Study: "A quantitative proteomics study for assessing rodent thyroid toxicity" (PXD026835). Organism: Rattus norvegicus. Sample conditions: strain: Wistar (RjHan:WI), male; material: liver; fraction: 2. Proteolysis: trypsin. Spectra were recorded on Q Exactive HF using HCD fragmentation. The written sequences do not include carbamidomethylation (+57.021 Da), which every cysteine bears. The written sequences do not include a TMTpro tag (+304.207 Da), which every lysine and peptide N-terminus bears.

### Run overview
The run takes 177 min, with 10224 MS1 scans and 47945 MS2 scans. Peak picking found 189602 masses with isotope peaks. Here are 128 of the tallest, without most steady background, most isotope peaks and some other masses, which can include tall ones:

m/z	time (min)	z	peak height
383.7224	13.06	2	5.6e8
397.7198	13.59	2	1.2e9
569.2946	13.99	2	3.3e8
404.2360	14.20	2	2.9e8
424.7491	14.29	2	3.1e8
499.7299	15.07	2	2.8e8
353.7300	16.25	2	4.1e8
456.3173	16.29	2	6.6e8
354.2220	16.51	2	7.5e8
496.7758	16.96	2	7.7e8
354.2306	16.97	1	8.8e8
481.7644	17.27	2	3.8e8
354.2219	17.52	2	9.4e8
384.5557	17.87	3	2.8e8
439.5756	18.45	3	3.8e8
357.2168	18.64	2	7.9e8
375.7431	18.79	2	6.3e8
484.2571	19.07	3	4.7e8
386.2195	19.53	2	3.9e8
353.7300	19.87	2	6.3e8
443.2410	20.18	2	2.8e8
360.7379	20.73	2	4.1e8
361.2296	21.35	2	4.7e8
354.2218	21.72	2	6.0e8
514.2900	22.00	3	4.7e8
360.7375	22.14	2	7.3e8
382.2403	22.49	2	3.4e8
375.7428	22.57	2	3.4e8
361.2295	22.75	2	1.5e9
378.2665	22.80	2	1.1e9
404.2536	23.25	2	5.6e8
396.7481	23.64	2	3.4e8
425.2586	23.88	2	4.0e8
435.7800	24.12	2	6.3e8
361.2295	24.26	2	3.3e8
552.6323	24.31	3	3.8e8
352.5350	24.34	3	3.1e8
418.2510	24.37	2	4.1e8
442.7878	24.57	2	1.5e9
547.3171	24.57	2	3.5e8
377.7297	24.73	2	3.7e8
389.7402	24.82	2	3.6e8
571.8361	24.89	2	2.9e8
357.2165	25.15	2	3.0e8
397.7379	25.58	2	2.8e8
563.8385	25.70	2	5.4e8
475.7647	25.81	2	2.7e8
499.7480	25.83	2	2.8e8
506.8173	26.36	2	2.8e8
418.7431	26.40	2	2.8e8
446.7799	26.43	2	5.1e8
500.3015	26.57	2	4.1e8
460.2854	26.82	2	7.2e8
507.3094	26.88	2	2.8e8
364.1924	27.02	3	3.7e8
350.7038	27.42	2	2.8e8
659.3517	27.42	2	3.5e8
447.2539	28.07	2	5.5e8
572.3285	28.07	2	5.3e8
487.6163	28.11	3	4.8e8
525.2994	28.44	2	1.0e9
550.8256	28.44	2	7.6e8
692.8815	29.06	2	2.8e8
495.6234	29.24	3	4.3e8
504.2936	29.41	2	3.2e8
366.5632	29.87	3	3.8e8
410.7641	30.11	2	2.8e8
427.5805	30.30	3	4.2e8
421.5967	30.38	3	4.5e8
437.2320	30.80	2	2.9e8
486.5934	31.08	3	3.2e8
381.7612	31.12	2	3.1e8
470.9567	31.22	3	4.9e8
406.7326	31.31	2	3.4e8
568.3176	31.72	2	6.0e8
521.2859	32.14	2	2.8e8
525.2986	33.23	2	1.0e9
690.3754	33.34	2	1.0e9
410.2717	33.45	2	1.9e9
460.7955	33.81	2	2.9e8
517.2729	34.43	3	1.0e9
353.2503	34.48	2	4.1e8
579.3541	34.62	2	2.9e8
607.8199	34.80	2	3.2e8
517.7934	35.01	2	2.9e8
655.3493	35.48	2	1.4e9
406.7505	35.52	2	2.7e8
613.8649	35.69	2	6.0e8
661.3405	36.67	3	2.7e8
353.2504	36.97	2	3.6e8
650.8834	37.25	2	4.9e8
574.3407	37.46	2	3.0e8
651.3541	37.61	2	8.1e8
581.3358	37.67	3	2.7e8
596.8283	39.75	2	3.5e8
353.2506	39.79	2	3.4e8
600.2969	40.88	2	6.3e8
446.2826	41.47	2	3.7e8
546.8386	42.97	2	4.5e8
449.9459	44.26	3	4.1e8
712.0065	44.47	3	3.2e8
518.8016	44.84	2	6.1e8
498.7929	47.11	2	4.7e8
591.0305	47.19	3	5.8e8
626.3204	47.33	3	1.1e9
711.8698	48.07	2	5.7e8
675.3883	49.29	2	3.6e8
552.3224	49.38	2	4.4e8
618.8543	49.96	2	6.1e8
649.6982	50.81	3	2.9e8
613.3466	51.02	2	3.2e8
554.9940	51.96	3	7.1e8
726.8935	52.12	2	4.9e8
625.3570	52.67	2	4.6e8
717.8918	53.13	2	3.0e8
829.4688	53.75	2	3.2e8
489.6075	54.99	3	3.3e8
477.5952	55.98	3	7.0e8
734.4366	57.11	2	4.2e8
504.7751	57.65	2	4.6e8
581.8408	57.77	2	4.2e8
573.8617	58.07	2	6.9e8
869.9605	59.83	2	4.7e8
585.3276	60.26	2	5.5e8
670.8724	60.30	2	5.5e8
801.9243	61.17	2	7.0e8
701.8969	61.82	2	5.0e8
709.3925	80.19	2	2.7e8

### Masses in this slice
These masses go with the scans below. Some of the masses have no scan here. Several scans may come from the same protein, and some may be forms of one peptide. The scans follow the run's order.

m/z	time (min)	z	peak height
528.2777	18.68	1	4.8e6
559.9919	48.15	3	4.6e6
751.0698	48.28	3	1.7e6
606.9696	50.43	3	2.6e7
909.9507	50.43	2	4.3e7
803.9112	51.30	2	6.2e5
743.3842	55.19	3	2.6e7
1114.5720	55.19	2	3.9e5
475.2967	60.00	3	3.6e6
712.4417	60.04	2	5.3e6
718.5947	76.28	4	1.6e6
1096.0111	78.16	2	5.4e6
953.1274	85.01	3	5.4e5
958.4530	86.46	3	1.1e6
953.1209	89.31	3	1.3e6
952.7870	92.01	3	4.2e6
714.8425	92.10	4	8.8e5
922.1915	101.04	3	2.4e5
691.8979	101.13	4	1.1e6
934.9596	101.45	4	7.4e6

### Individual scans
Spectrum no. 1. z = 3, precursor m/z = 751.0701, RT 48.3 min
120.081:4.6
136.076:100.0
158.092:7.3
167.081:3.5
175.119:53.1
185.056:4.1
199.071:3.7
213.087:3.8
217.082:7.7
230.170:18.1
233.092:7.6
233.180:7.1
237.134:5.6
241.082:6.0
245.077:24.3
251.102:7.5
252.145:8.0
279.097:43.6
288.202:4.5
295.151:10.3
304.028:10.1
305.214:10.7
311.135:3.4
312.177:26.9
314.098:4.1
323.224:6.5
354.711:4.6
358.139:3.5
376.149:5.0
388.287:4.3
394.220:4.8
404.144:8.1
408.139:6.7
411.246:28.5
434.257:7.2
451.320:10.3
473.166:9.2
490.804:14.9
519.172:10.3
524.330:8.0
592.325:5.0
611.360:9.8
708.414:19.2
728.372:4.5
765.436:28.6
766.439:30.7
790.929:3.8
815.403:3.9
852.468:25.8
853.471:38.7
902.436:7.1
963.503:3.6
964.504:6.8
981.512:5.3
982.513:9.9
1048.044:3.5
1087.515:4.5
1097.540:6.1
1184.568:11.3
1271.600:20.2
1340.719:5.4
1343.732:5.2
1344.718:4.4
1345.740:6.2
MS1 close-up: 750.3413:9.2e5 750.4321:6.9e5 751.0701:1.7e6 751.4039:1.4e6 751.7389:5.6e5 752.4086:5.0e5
Candidate peptides:
1) KQDSPGQSSGFVYSR (confident, 99%)
Peak assignments:
  175.119 y(1)
  728.372 y(6)
  815.403 y(7)
  902.436 y(8)
  1087.515 y(10)
  1184.568 y(11)
  1271.600 y(12)
  490.804 b(3)^2
  611.360 b(6)^2
  790.929 b(10)^2
  158.092 y(1)-17
  120.081 immonium F
  136.076 immonium Y
  305.214 intact tag

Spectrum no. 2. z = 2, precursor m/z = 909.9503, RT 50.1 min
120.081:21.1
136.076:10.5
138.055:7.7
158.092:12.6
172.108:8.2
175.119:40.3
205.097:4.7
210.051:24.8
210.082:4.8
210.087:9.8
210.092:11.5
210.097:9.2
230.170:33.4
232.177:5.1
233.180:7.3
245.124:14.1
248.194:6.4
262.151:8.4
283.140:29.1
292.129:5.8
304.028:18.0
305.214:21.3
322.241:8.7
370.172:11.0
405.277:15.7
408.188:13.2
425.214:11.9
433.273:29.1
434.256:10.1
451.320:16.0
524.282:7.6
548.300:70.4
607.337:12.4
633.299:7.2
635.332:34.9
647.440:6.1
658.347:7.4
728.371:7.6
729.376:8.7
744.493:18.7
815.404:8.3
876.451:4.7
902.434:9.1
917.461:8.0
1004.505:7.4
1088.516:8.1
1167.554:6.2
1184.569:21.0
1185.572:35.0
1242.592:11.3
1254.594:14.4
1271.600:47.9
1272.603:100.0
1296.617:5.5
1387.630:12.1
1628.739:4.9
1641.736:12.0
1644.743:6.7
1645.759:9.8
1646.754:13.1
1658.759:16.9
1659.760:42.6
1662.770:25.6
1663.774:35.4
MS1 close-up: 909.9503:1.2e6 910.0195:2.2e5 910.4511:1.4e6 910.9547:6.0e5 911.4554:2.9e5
Relative to scan 1, this peptide measures about 432.30 Da lighter. The peaks in common include that scan's y(1), y(6), y(7), y(8), y(11) and y(12).
Candidate peptides:
1) QDSPGQSSGFVYSR (confident, 99%)
Peak assignments:
  175.119 y(1)
  262.151 y(2)
  425.214 y(3)
  524.282 y(4)
  728.371 y(6)
  815.404 y(7)
  902.434 y(8)
  1184.569 y(11)
  1271.600 y(12)
  433.273 b(1)
  548.300 b(2)
  635.332 b(3)
  917.461 b(6)
  1004.505 b(7)
  158.092 y(1)-17
  245.124 y(2)-17
  408.188 y(3)-17
  405.277 a(1)
  607.337 a(3)
  205.097 int GF
  283.140 int PGQ
  292.129 int SGF
  370.172 int SPGQ
  120.081 immonium F
  136.076 immonium Y
  305.214 intact tag

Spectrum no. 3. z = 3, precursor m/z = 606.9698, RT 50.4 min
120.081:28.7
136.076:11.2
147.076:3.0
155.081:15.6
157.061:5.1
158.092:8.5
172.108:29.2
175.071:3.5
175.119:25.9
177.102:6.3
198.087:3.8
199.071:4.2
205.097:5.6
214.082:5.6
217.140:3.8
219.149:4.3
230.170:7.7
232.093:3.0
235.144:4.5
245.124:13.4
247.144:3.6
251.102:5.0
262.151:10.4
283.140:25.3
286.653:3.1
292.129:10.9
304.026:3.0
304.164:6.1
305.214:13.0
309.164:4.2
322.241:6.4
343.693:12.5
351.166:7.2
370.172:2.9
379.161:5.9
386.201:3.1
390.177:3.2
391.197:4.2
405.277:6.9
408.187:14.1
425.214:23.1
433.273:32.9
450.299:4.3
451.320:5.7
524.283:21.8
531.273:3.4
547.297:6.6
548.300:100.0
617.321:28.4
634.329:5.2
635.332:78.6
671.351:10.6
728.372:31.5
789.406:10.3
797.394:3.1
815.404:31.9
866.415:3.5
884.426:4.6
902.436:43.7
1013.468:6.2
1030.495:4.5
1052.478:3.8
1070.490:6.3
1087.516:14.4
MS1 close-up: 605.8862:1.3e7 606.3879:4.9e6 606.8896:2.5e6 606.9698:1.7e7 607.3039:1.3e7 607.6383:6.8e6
Same neutral mass as scan 2, at another charge and at about the same time. Recurring here: scan 2's b(3), y(1), y(2), y(3), y(4), y(6), y(7) and y(8).
Candidate peptides:
1) QDSPGQSSGFVYSR (confident, 99%)
Peak assignments:
  175.119 y(1)
  262.151 y(2)
  425.214 y(3)
  524.283 y(4)
  671.351 y(5)
  728.372 y(6)
  815.404 y(7)
  902.436 y(8)
  1030.495 y(9)
  1087.516 y(10)
  433.273 b(1)
  548.300 b(2)
  635.332 b(3)
  789.406 b(5)
  158.092 y(1)-17
  245.124 y(2)-17
  408.187 y(3)-17
  797.394 y(7)-18
  884.426 y(8)-18
  1013.468 y(9)-17
  1070.490 y(10)-17
  531.273 b(2)-17
  617.321 b(3)-18
  405.277 a(1)
  147.076 int SS-28
  155.081 int PG
  157.061 int SS-18
  175.071 int SS
  177.102 int GF-28
  205.097 int GF
  214.082 int SSG-18
  219.149 int FV-28
  232.093 int SSG
  247.144 int FV
  251.102 int YS
  283.140 int PGQ
  292.129 int SGF
  304.164 int GFV
  370.172 int SPGQ
  379.161 int SSGF
  391.197 int SGFV
  120.081 immonium F
  136.076 immonium Y
  305.214 intact tag

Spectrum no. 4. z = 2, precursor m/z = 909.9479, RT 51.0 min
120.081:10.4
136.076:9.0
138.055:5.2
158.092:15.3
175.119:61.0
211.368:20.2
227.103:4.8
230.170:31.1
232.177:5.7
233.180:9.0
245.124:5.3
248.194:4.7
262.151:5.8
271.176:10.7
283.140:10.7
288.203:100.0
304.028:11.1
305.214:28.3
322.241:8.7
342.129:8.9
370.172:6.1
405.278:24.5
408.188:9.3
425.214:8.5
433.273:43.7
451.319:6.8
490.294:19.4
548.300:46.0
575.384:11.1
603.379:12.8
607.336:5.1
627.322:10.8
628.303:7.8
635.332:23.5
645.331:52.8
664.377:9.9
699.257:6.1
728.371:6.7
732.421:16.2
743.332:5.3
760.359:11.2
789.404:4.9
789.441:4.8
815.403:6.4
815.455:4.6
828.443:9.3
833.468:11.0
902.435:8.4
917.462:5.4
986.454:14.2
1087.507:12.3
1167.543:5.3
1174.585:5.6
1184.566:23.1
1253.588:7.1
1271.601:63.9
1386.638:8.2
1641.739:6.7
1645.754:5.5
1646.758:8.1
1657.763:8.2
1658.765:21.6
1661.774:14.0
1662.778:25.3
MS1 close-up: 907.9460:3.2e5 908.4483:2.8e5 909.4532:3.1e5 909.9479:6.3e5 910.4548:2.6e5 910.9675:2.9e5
Same precursor as scan 2. Shared peaks include that scan's y(1), y(2), y(3), y(6), y(7), y(8), y(11) and y(12).
Candidate peptides:
1) QDSPGQSSGFVYSR (confident, 99%)
Peak assignments:
  175.119 y(1)
  262.151 y(2)
  425.214 y(3)
  728.371 y(6)
  815.403 y(7)
  902.435 y(8)
  1087.507 y(10)
  1184.566 y(11)
  1271.601 y(12)
  1386.638 y(13)
  433.273 b(1)
  548.300 b(2)
  635.332 b(3)
  789.404 b(5)
  917.462 b(6)
  158.092 y(1)-17
  245.124 y(2)-17
  408.188 y(3)-17
  1167.543 y(11)-17
  1253.588 y(12)-18
  405.278 a(1)
  607.336 a(3)
  283.140 int PGQ
  370.172 int SPGQ
  120.081 immonium F
  136.076 immonium Y
  305.214 intact tag

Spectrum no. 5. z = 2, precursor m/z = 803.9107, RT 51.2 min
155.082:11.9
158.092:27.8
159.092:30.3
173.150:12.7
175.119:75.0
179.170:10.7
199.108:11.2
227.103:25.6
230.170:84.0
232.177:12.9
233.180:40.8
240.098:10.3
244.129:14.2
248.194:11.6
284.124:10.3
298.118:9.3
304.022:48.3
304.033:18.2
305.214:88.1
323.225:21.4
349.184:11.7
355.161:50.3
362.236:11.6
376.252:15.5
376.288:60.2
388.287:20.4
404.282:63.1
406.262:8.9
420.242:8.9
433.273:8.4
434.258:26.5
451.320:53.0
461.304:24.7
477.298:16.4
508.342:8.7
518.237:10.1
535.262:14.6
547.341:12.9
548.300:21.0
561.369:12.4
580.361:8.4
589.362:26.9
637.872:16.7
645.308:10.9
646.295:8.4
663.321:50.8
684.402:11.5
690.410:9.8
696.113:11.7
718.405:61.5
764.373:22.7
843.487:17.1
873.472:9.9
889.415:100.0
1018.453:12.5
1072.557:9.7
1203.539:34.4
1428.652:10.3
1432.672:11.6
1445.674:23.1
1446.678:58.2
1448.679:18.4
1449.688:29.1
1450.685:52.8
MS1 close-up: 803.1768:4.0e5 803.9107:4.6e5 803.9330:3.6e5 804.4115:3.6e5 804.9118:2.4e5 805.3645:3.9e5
Candidate peptides:
1) VGQEPEQWSSR (confident, 99%)
Peak assignments:
  175.119 y(1)
  349.184 y(3)
  535.262 y(4)
  663.321 y(5)
  889.415 y(7)
  1018.453 y(8)
  1203.539 y(10)
  404.282 b(1)
  461.304 b(2)
  589.362 b(3)
  718.405 b(4)
  1072.557 b(7)
  158.092 y(1)-17
  518.237 y(4)-17
  645.308 y(5)-18
  646.295 y(5)-17
  376.288 a(1)
  561.369 a(3)
  690.410 a(4)
  355.161 int QEP
  159.092 immonium W
  305.214 intact tag

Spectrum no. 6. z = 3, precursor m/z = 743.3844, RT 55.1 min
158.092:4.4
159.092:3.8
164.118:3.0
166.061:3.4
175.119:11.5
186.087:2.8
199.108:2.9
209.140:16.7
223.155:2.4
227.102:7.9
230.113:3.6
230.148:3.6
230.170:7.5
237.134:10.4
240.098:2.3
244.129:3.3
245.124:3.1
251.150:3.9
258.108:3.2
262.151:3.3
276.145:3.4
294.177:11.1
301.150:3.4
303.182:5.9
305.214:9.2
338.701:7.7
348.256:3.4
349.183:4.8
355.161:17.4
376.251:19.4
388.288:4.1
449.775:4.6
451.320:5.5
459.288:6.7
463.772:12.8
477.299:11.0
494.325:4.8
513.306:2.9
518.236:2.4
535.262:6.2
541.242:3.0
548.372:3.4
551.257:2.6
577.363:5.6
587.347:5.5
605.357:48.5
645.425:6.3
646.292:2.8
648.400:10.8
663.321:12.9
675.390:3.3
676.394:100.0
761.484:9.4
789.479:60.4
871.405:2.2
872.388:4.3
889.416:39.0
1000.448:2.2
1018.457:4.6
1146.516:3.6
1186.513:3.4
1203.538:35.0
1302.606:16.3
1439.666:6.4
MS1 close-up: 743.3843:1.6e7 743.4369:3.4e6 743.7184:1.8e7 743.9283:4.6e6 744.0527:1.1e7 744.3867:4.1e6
Relative to scan 5, this peptide measures about 621.32 Da heavier. The peaks in common include scan 5's y(1), y(3), y(4), y(5), y(7), y(8) and y(10).
Candidate peptides:
1) ATQAIHVGQEPEQWSSR (confident, 99%)
Peak assignments:
  175.119 y(1)
  262.151 y(2)
  349.183 y(3)
  535.262 y(4)
  663.321 y(5)
  889.416 y(7)
  1018.457 y(8)
  1146.516 y(9)
  1203.538 y(10)
  1302.606 y(11)
  1439.666 y(12)
  376.251 b(1)
  477.299 b(2)
  605.357 b(3)
  676.394 b(4)
  789.479 b(5)
  463.772 b(6)^2
  513.306 b(7)^2
  158.092 y(1)-17
  245.124 y(2)-17
  518.236 y(4)-17
  646.292 y(5)-17
  871.405 y(7)-18
  872.388 y(7)-17
  1000.448 y(8)-18
  1186.513 y(10)-17
  459.288 b(2)-18
  587.347 b(3)-18
  348.256 a(1)
  577.363 a(3)
  648.400 a(4)
  761.484 a(5)
  186.087 int GQ
  199.108 int EP-28
  209.140 int HV-28
  223.155 int IH-28
  227.102 int EP
  230.113 int TQ
  237.134 int HV
  240.098 int QE-18
  251.150 int IH
  258.108 int QE
  301.150 int TQA
  355.161 int QEP
  541.242 int PEQW
  159.092 immonium W
  305.214 intact tag

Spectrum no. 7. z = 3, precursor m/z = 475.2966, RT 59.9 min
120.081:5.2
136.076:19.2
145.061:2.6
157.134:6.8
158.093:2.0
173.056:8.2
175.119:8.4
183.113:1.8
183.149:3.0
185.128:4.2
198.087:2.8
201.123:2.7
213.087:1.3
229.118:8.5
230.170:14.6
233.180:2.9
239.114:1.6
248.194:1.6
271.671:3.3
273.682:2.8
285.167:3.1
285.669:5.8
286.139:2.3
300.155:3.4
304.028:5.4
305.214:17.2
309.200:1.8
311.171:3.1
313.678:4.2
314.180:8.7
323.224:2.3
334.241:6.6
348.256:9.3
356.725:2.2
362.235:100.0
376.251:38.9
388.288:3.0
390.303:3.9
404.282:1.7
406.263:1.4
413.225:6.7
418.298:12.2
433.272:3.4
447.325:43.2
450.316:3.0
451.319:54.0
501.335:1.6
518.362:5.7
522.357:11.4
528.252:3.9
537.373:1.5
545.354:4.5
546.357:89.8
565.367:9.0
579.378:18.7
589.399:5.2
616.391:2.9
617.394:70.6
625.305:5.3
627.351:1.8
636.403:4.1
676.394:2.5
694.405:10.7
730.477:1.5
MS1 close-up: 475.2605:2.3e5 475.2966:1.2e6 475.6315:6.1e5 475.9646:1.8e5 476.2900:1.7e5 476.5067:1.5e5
Candidate peptides:
1) AVAALDGAK (confident, 99%)
Peak assignments:
  451.319 y(1)
  522.357 y(2)
  579.378 y(3)
  694.405 y(4)
  376.251 b(1)
  546.357 b(3)
  617.394 b(4)
  730.477 b(5)
  676.394 y(4)-18
  348.256 a(1)
  447.325 a(2)
  518.362 a(3)
  589.399 a(4)
  145.061 int DG-28
  157.134 int AL-28
  173.056 int DG
  185.128 int AL
  201.123 int LD-28
  229.118 int LD
  286.139 int LDG
  300.155 int ALD
  305.214 intact tag
Likely also present: LFAYPDTHR, charge 3, m/z 475.26; its peaks: y(1) 175.119, y(3) 413.225, y(4) 528.252, b(2) 565.367, y(5) 625.305, b(3) 636.403

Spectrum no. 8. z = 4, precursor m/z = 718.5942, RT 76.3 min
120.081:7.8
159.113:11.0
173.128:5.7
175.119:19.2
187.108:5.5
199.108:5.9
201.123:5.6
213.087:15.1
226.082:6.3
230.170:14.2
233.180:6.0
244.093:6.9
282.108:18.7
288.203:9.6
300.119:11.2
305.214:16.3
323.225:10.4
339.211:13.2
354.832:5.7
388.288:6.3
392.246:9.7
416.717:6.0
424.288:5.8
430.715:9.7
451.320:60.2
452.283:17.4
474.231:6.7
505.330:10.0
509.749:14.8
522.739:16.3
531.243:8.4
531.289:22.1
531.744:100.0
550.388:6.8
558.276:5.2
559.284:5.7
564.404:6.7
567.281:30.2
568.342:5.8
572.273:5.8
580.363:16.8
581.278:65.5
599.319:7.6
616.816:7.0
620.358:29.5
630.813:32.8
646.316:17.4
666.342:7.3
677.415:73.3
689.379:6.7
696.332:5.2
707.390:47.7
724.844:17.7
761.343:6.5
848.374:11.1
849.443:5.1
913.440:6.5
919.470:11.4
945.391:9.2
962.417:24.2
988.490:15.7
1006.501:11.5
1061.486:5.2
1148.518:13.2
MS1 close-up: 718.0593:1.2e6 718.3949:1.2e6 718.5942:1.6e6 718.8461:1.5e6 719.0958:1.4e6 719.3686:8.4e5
Candidate peptides:
1) YMNGHSDVVM[Oxidation]GLVSVNSDDLNER (fairly confident, 85%)
2) YM[Oxidation]NGHSDVVMGLVSVNSDDLNER (doubtful, 5%)
Positional isomers that this scan does not fully resolve.
Peak assignments, taking the likeliest candidate:
  175.119 y(1)
  531.289 y(4)
  646.316 y(5)
  761.343 y(6)
  848.374 y(7)
  962.417 y(8)
  1061.486 y(9)
  531.243 y(9)^2
  1148.518 y(10)
  599.319 b(2)
  945.391 y(8)-17
  522.739 y(9)-17^2
  696.332 b(3)-17
  305.214 intact tag

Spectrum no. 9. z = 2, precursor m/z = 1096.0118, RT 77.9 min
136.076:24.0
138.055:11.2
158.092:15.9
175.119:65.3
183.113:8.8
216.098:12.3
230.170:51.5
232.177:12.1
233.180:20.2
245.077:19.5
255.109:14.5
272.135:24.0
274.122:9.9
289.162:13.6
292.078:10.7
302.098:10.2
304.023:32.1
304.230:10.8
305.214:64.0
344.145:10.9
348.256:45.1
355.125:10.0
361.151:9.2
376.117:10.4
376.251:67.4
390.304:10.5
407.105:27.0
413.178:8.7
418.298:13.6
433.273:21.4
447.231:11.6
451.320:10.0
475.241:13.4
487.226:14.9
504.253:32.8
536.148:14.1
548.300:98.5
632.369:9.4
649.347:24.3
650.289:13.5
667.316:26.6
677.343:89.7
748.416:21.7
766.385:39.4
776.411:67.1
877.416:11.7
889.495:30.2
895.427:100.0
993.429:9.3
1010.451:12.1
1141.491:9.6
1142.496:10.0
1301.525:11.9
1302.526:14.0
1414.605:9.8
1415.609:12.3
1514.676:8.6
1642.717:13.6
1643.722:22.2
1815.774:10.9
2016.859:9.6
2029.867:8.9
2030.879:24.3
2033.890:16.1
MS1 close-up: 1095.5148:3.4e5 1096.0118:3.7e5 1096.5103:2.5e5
Candidate peptides:
1) AGDEVICMDEVYGGTNR isolated at M+1 (confident, 99%)
Peak assignments:
  175.119 y(1)
  289.162 y(2)
  447.231 y(4)
  504.253 y(5)
  667.316 y(6)
  766.385 y(7)
  895.427 y(8)
  1010.451 y(9)
  1141.491 y(10)
  1301.525 y(11)
  1414.605 y(12)
  1642.717 y(14)
  376.251 b(1)
  433.273 b(2)
  548.300 b(3)
  677.343 b(4)
  776.411 b(5)
  889.495 b(6)
  158.092 y(1)-17
  272.135 y(2)-17
  487.226 y(5)-17
  650.289 y(6)-17
  877.416 y(8)-18
  993.429 y(9)-17
  348.256 a(1)
  649.347 a(4)
  748.416 a(5)
  216.098 int TN
  245.077 int DE
  274.122 int IC
  292.078 int CM
  302.098 int GDE
  344.145 int DEV
  376.117 int MDE
  407.105 int CMD
  536.148 int CMDE
  136.076 immonium Y
  305.214 intact tag
  1142.496 y(10) 13C
  1302.526 y(11) 13C
  1415.609 y(12) 13C
  1643.722 y(14) 13C

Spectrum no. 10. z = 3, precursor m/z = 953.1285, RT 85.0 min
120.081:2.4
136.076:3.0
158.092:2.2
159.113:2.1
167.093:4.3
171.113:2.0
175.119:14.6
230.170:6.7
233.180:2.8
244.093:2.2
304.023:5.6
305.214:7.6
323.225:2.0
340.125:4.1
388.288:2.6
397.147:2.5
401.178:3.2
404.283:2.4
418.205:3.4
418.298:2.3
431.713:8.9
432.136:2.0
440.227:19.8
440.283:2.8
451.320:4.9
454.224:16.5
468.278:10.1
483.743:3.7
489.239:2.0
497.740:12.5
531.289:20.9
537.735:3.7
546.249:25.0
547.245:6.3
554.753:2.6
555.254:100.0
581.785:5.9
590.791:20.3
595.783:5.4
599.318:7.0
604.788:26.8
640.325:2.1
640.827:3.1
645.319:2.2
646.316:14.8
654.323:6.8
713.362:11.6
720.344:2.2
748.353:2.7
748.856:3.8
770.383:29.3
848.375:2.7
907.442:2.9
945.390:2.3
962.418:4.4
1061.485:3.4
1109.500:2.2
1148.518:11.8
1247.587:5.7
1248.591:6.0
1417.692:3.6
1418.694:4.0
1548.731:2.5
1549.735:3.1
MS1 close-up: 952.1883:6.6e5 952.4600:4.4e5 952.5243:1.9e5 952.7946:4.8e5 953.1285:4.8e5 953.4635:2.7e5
Candidate peptides:
1) YMNGHSDVVMGLVSVNSDDLNER isolated at M+2 (confident, 99%)
Peak assignments:
  175.119 y(1)
  418.205 y(3)
  531.289 y(4)
  646.316 y(5)
  848.375 y(7)
  962.418 y(8)
  1061.485 y(9)
  1148.518 y(10)
  1247.587 y(11)
  1417.692 y(13)
  1548.731 y(14)
  468.278 b(1)
  599.318 b(2)
  713.362 b(3)
  770.383 b(4)
  907.442 b(5)
  454.224 b(5)^2
  497.740 b(6)^2
  1109.500 b(7)
  555.254 b(7)^2
  604.788 b(8)^2
  654.323 b(9)^2
  748.353 b(11)^2
  158.092 y(1)-17
  401.178 y(3)-17
  945.390 y(8)-17
  546.249 b(7)-18^2
  595.783 b(8)-18^2
  645.319 b(9)-18^2
  440.283 a(1)
  171.113 int GL
  244.093 int NE
  340.125 int HSD
  397.147 int GHSD
  432.136 int NSDD
  136.076 immonium Y
  305.214 intact tag
  748.856 b(11)^2 13C
  1248.591 y(11) 13C
  1418.694 y(13) 13C
  1549.735 y(14) 13C

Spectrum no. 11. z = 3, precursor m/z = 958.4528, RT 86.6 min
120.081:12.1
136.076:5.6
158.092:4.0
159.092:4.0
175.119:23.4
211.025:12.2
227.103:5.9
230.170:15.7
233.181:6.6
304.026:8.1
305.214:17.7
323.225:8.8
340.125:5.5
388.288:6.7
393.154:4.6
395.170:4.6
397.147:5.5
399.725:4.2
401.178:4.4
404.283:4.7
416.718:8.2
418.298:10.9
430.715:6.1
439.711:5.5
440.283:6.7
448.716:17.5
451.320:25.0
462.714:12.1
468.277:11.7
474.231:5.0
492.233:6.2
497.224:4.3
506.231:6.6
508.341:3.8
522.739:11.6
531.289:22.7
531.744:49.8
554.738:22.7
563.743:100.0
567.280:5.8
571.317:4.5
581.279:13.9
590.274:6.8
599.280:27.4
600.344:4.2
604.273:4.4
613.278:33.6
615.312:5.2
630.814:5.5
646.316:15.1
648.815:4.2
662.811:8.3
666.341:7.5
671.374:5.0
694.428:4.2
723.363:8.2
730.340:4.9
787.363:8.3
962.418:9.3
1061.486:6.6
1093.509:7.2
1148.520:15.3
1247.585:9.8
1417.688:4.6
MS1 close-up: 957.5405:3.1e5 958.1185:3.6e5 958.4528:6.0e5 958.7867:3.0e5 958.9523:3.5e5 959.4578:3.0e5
Candidate peptides:
1) YM[Oxidation]N[Deamidated]GHSDVVMGLVSVNSDDLNER isolated at M+1 (fairly confident, 90%)
Peak assignments:
  175.119 y(1)
  531.289 y(4)
  646.316 y(5)
  962.418 y(8)
  1061.486 y(9)
  1148.520 y(10)
  1247.585 y(11)
  1417.688 y(13)
  468.277 b(1)
  615.312 b(2)
  730.340 b(3)
  787.363 b(4)
  462.714 b(5)^2
  506.231 b(6)^2
  563.743 b(7)^2
  613.278 b(8)^2
  662.811 b(9)^2
  158.092 y(1)-17
  401.178 y(3)-17
  522.739 y(9)-17^2
  666.341 b(3)-64
  723.363 b(4)-64
  497.224 b(6)-18^2
  554.738 b(7)-18^2
  604.273 b(8)-18^2
  440.283 a(1)
  340.125 int HSD
  397.147 int N[Deamidated]GHS
  136.076 immonium Y
  305.214 intact tag

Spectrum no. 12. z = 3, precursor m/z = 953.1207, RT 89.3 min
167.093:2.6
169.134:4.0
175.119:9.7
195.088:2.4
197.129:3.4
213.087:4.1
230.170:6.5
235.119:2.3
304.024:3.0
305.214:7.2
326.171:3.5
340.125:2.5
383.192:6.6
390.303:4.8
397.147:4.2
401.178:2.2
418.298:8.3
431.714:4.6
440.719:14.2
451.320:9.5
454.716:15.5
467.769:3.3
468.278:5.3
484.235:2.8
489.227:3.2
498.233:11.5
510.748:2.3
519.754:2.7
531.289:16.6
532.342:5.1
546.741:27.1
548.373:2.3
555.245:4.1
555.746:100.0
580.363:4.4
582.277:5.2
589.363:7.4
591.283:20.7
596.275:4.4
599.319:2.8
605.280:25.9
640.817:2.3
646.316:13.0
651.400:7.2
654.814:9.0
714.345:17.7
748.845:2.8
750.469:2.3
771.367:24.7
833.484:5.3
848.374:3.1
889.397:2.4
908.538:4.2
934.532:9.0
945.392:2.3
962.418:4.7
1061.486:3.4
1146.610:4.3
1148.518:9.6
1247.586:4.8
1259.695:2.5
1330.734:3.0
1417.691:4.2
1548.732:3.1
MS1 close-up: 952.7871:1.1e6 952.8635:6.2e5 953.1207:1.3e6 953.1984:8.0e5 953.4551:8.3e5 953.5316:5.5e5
Candidate peptides:
1) YMN[Deamidated]GHSDVVMGLVSVNSDDLNER isolated at M+1 (fairly confident, 90%)
Peak assignments:
  175.119 y(1)
  531.289 y(4)
  646.316 y(5)
  848.374 y(7)
  962.418 y(8)
  1061.486 y(9)
  1148.518 y(10)
  1247.586 y(11)
  1417.691 y(13)
  1548.732 y(14)
  468.278 b(1)
  599.319 b(2)
  714.345 b(3)
  771.367 b(4)
  454.716 b(5)^2
  498.233 b(6)^2
  555.746 b(7)^2
  605.280 b(8)^2
  654.814 b(9)^2
  748.845 b(11)^2
  401.178 y(3)-17
  945.392 y(8)-17
  489.227 b(6)-18^2
  546.741 b(7)-18^2
  596.275 b(8)-18^2
  167.093 int GH-28
  195.088 int GH
  340.125 int HSD
  397.147 int N[Deamidated]GHS
  305.214 intact tag

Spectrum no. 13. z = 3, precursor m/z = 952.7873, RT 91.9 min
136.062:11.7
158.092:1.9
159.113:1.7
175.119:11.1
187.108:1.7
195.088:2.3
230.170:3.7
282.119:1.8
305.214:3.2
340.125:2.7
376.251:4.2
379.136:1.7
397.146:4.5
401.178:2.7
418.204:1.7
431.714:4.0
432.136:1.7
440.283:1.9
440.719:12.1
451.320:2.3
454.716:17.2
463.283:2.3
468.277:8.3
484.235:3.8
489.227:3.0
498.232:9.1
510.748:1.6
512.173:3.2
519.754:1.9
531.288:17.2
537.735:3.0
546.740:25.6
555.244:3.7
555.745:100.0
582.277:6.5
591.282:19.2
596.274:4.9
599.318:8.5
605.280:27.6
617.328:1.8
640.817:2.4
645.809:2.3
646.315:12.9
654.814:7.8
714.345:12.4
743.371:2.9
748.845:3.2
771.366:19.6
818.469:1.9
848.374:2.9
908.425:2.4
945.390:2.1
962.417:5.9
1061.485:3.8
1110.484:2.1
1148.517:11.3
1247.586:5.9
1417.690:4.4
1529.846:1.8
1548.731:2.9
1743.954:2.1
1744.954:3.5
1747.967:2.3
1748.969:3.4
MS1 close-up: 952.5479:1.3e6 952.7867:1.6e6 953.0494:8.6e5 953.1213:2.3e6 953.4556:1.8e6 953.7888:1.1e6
Relative to scan 8, the neutral mass is about 15.01 Da lighter. Shared peaks include that scan's b(2), y(1), y(4), y(5), y(7), y(8), y(9) and y(10).
Candidate peptides:
1) YMN[Deamidated]GHSDVVMGLVSVNSDDLNER (confident, 99%)
Peak assignments:
  175.119 y(1)
  418.204 y(3)
  531.288 y(4)
  646.315 y(5)
  848.374 y(7)
  962.417 y(8)
  1061.485 y(9)
  1148.517 y(10)
  1247.586 y(11)
  1417.690 y(13)
  1548.731 y(14)
  468.277 b(1)
  599.318 b(2)
  714.345 b(3)
  771.366 b(4)
  908.425 b(5)
  454.716 b(5)^2
  498.232 b(6)^2
  1110.484 b(7)
  555.745 b(7)^2
  605.280 b(8)^2
  654.814 b(9)^2
  748.845 b(11)^2
  158.092 y(1)-17
  401.178 y(3)-17
  945.390 y(8)-17
  489.227 b(6)-18^2
  546.740 b(7)-18^2
  596.274 b(8)-18^2
  645.809 b(9)-18^2
  440.283 a(1)
  743.371 a(4)
  159.113 int VS-28
  187.108 int VS
  195.088 int GH
  282.119 int GHS
  340.125 int HSD
  397.146 int N[Deamidated]GHS
  432.136 int NSDD
  305.214 intact tag

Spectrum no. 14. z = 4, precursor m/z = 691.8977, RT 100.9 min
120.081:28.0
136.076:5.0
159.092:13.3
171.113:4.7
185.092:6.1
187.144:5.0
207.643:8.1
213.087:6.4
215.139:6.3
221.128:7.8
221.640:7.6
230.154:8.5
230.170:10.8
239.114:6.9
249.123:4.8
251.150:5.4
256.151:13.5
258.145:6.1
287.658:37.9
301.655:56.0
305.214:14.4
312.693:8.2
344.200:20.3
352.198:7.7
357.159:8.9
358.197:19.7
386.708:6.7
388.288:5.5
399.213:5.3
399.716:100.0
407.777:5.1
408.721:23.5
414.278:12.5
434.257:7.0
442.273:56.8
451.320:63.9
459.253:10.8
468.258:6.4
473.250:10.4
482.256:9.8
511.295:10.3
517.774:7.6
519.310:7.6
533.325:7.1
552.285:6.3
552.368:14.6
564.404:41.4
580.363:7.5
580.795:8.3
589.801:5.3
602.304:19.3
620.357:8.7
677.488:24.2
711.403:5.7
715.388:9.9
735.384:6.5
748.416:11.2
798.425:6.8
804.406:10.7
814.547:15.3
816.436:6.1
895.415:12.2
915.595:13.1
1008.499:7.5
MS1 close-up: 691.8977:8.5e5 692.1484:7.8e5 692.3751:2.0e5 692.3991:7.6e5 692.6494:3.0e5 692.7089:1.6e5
Candidate peptides:
1) HCLTFASGLAATTTITHLLK (confident, 99%)
Peak assignments:
  451.320 y(1)
  564.404 y(2)
  677.488 y(3)
  814.547 y(4)
  407.777 y(4)^2
  915.595 y(5)
  442.273 b(1)
  221.640 b(1)^2
  602.304 b(2)
  301.655 b(2)^2
  715.388 b(3)
  358.197 b(3)^2
  816.436 b(4)
  408.721 b(4)^2
  482.256 b(5)^2
  517.774 b(6)^2
  589.801 b(8)^2
  798.425 b(4)-18
  399.716 b(4)-18^2
  473.250 b(5)-18^2
  552.285 b(7)-18^2
  580.795 b(8)-18^2
  414.278 a(1)
  171.113 int GL
  187.144 int LT-28
  215.139 int LT
  221.128 int TF-28
  239.114 int TH
  249.123 int TF
  251.150 int HL
  258.145 int SGL
  352.198 int ITH
  120.081 immonium F
  305.214 intact tag

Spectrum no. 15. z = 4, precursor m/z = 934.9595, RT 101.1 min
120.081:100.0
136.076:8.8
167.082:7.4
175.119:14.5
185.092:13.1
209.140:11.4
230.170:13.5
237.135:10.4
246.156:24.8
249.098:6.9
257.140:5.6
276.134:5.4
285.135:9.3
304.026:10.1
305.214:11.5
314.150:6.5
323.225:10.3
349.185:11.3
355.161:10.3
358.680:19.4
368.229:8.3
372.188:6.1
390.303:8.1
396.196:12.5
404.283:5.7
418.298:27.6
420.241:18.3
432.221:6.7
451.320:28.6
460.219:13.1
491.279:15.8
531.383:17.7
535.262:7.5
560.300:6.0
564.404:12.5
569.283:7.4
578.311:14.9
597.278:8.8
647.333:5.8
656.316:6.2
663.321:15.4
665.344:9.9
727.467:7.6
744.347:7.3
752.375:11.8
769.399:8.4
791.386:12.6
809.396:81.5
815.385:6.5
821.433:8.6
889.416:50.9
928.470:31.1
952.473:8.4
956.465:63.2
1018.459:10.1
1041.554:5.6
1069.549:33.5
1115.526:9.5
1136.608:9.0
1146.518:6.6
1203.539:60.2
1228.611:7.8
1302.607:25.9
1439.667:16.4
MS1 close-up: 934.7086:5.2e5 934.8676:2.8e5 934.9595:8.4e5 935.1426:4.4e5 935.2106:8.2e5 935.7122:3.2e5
Candidate peptides:
1) DASSSGFLPSFQHFATQAIHVGQEPEQWSSR isolated at M+1 (confident, 98%)
Peak assignments:
  175.119 y(1)
  349.185 y(3)
  535.262 y(4)
  663.321 y(5)
  889.416 y(7)
  1018.459 y(8)
  1146.518 y(9)
  1203.539 y(10)
  1302.607 y(11)
  1439.667 y(12)
  420.241 b(1)
  491.279 b(2)
  578.311 b(3)
  665.344 b(4)
  752.375 b(5)
  809.396 b(6)
  956.465 b(7)
  1069.549 b(8)
  560.300 b(3)-18
  647.333 b(4)-18
  791.386 b(6)-18
  928.470 a(7)
  1041.554 a(8)
  167.082 int PS-18
  185.092 int PS
  209.140 int HV-28
  237.135 int HV
  257.140 int HF-28
  276.134 int FQ
  285.135 int HF
  355.161 int QEP
  372.188 int ATQA
  460.219 int PSFQ
  597.278 int PSFQH
  744.347 int PSFQHF
  120.081 immonium F
  305.214 intact tag

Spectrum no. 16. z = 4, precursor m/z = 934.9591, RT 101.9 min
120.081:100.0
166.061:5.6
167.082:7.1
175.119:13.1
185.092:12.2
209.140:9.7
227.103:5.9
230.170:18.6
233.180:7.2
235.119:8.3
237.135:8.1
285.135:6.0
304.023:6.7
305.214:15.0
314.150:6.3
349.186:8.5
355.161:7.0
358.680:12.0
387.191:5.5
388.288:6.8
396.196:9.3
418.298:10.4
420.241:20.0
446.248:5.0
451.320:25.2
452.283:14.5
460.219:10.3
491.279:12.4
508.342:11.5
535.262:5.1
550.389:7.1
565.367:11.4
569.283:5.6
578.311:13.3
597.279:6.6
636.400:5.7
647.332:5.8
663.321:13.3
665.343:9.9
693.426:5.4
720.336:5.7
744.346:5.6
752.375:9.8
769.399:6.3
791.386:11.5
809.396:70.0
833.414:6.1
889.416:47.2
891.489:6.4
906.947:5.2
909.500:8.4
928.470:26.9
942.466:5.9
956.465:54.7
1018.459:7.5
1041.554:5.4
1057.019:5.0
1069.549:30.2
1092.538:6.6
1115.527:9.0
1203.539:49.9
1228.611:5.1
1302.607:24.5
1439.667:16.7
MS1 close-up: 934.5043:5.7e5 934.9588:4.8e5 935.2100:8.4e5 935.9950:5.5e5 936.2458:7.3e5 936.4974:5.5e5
Candidate peptides:
1) DASSSGFLPSFQHFATQAIHVGQEPEQWSSR isolated at M+1 (confident, 99%)
Peak assignments:
  175.119 y(1)
  349.186 y(3)
  535.262 y(4)
  663.321 y(5)
  889.416 y(7)
  1018.459 y(8)
  1203.539 y(10)
  1302.607 y(11)
  1439.667 y(12)
  720.336 y(12)^2
  420.241 b(1)
  491.279 b(2)
  578.311 b(3)
  665.343 b(4)
  752.375 b(5)
  809.396 b(6)
  956.465 b(7)
  1069.549 b(8)
  833.414 b(13)^2
  906.947 b(14)^2
  942.466 b(15)^2
  1057.019 b(17)^2
  1092.538 b(18)^2
  647.332 b(4)-18
  791.386 b(6)-18
  928.470 a(7)
  1041.554 a(8)
  167.082 int PS-18
  185.092 int PS
  209.140 int HV-28
  227.103 int EP
  237.135 int HV
  285.135 int HF
  355.161 int QEP
  460.219 int PSFQ
  597.279 int PSFQH
  744.346 int PSFQHF
  120.081 immonium F
  305.214 intact tag

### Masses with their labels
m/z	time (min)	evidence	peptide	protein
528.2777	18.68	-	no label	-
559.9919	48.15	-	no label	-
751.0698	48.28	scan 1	KQDSPGQSSGFVYSR	Cth
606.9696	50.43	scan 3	QDSPGQSSGFVYSR	Cth
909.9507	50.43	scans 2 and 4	QDSPGQSSGFVYSR	Cth
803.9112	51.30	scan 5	VGQEPEQWSSR	a variant or close relative of Cth
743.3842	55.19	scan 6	ATQAIHVGQEPEQWSSR	a variant or close relative of Cth
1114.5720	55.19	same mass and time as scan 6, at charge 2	ATQAIHVGQEPEQWSSR	a variant or close relative of Cth
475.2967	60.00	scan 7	AVAALDGAK	Cth
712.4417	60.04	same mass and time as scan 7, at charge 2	AVAALDGAK	Cth
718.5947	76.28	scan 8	YMNGHSDVVM[Oxidation]GLVSVNSDDLNER (site uncertain)	a variant or close relative of Cth
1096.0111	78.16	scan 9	AGDEVICMDEVYGGTNR isolated at M+1	Cth
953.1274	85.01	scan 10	YMNGHSDVVMGLVSVNSDDLNER isolated at M+2	a variant or close relative of Cth
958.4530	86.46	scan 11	YM[Oxidation]N[Deamidated]GHSDVVMGLVSVNSDDLNER isolated at M+1	a variant or close relative of Cth
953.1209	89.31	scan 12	YMN[Deamidated]GHSDVVMGLVSVNSDDLNER isolated at M+1	a variant or close relative of Cth
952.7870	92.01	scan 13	YMN[Deamidated]GHSDVVMGLVSVNSDDLNER	a variant or close relative of Cth
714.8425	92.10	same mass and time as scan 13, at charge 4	YMN[Deamidated]GHSDVVMGLVSVNSDDLNER	a variant or close relative of Cth
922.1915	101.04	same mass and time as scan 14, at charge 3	HCLTFASGLAATTTITHLLK	a variant or close relative of Cth
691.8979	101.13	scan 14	HCLTFASGLAATTTITHLLK	a variant or close relative of Cth
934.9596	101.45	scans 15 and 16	DASSSGFLPSFQHFATQAIHVGQEPEQWSSR isolated at M+1	a variant or close relative of Cth

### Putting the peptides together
- Scans 1, 2, 3, 4, 5, 6, 7, 8, 9, 10, 11, 12, 13, 14, 15 and 16: 9 peptides of Cystathionine gamma-lyase (Cth, P18757) or of its close relatives.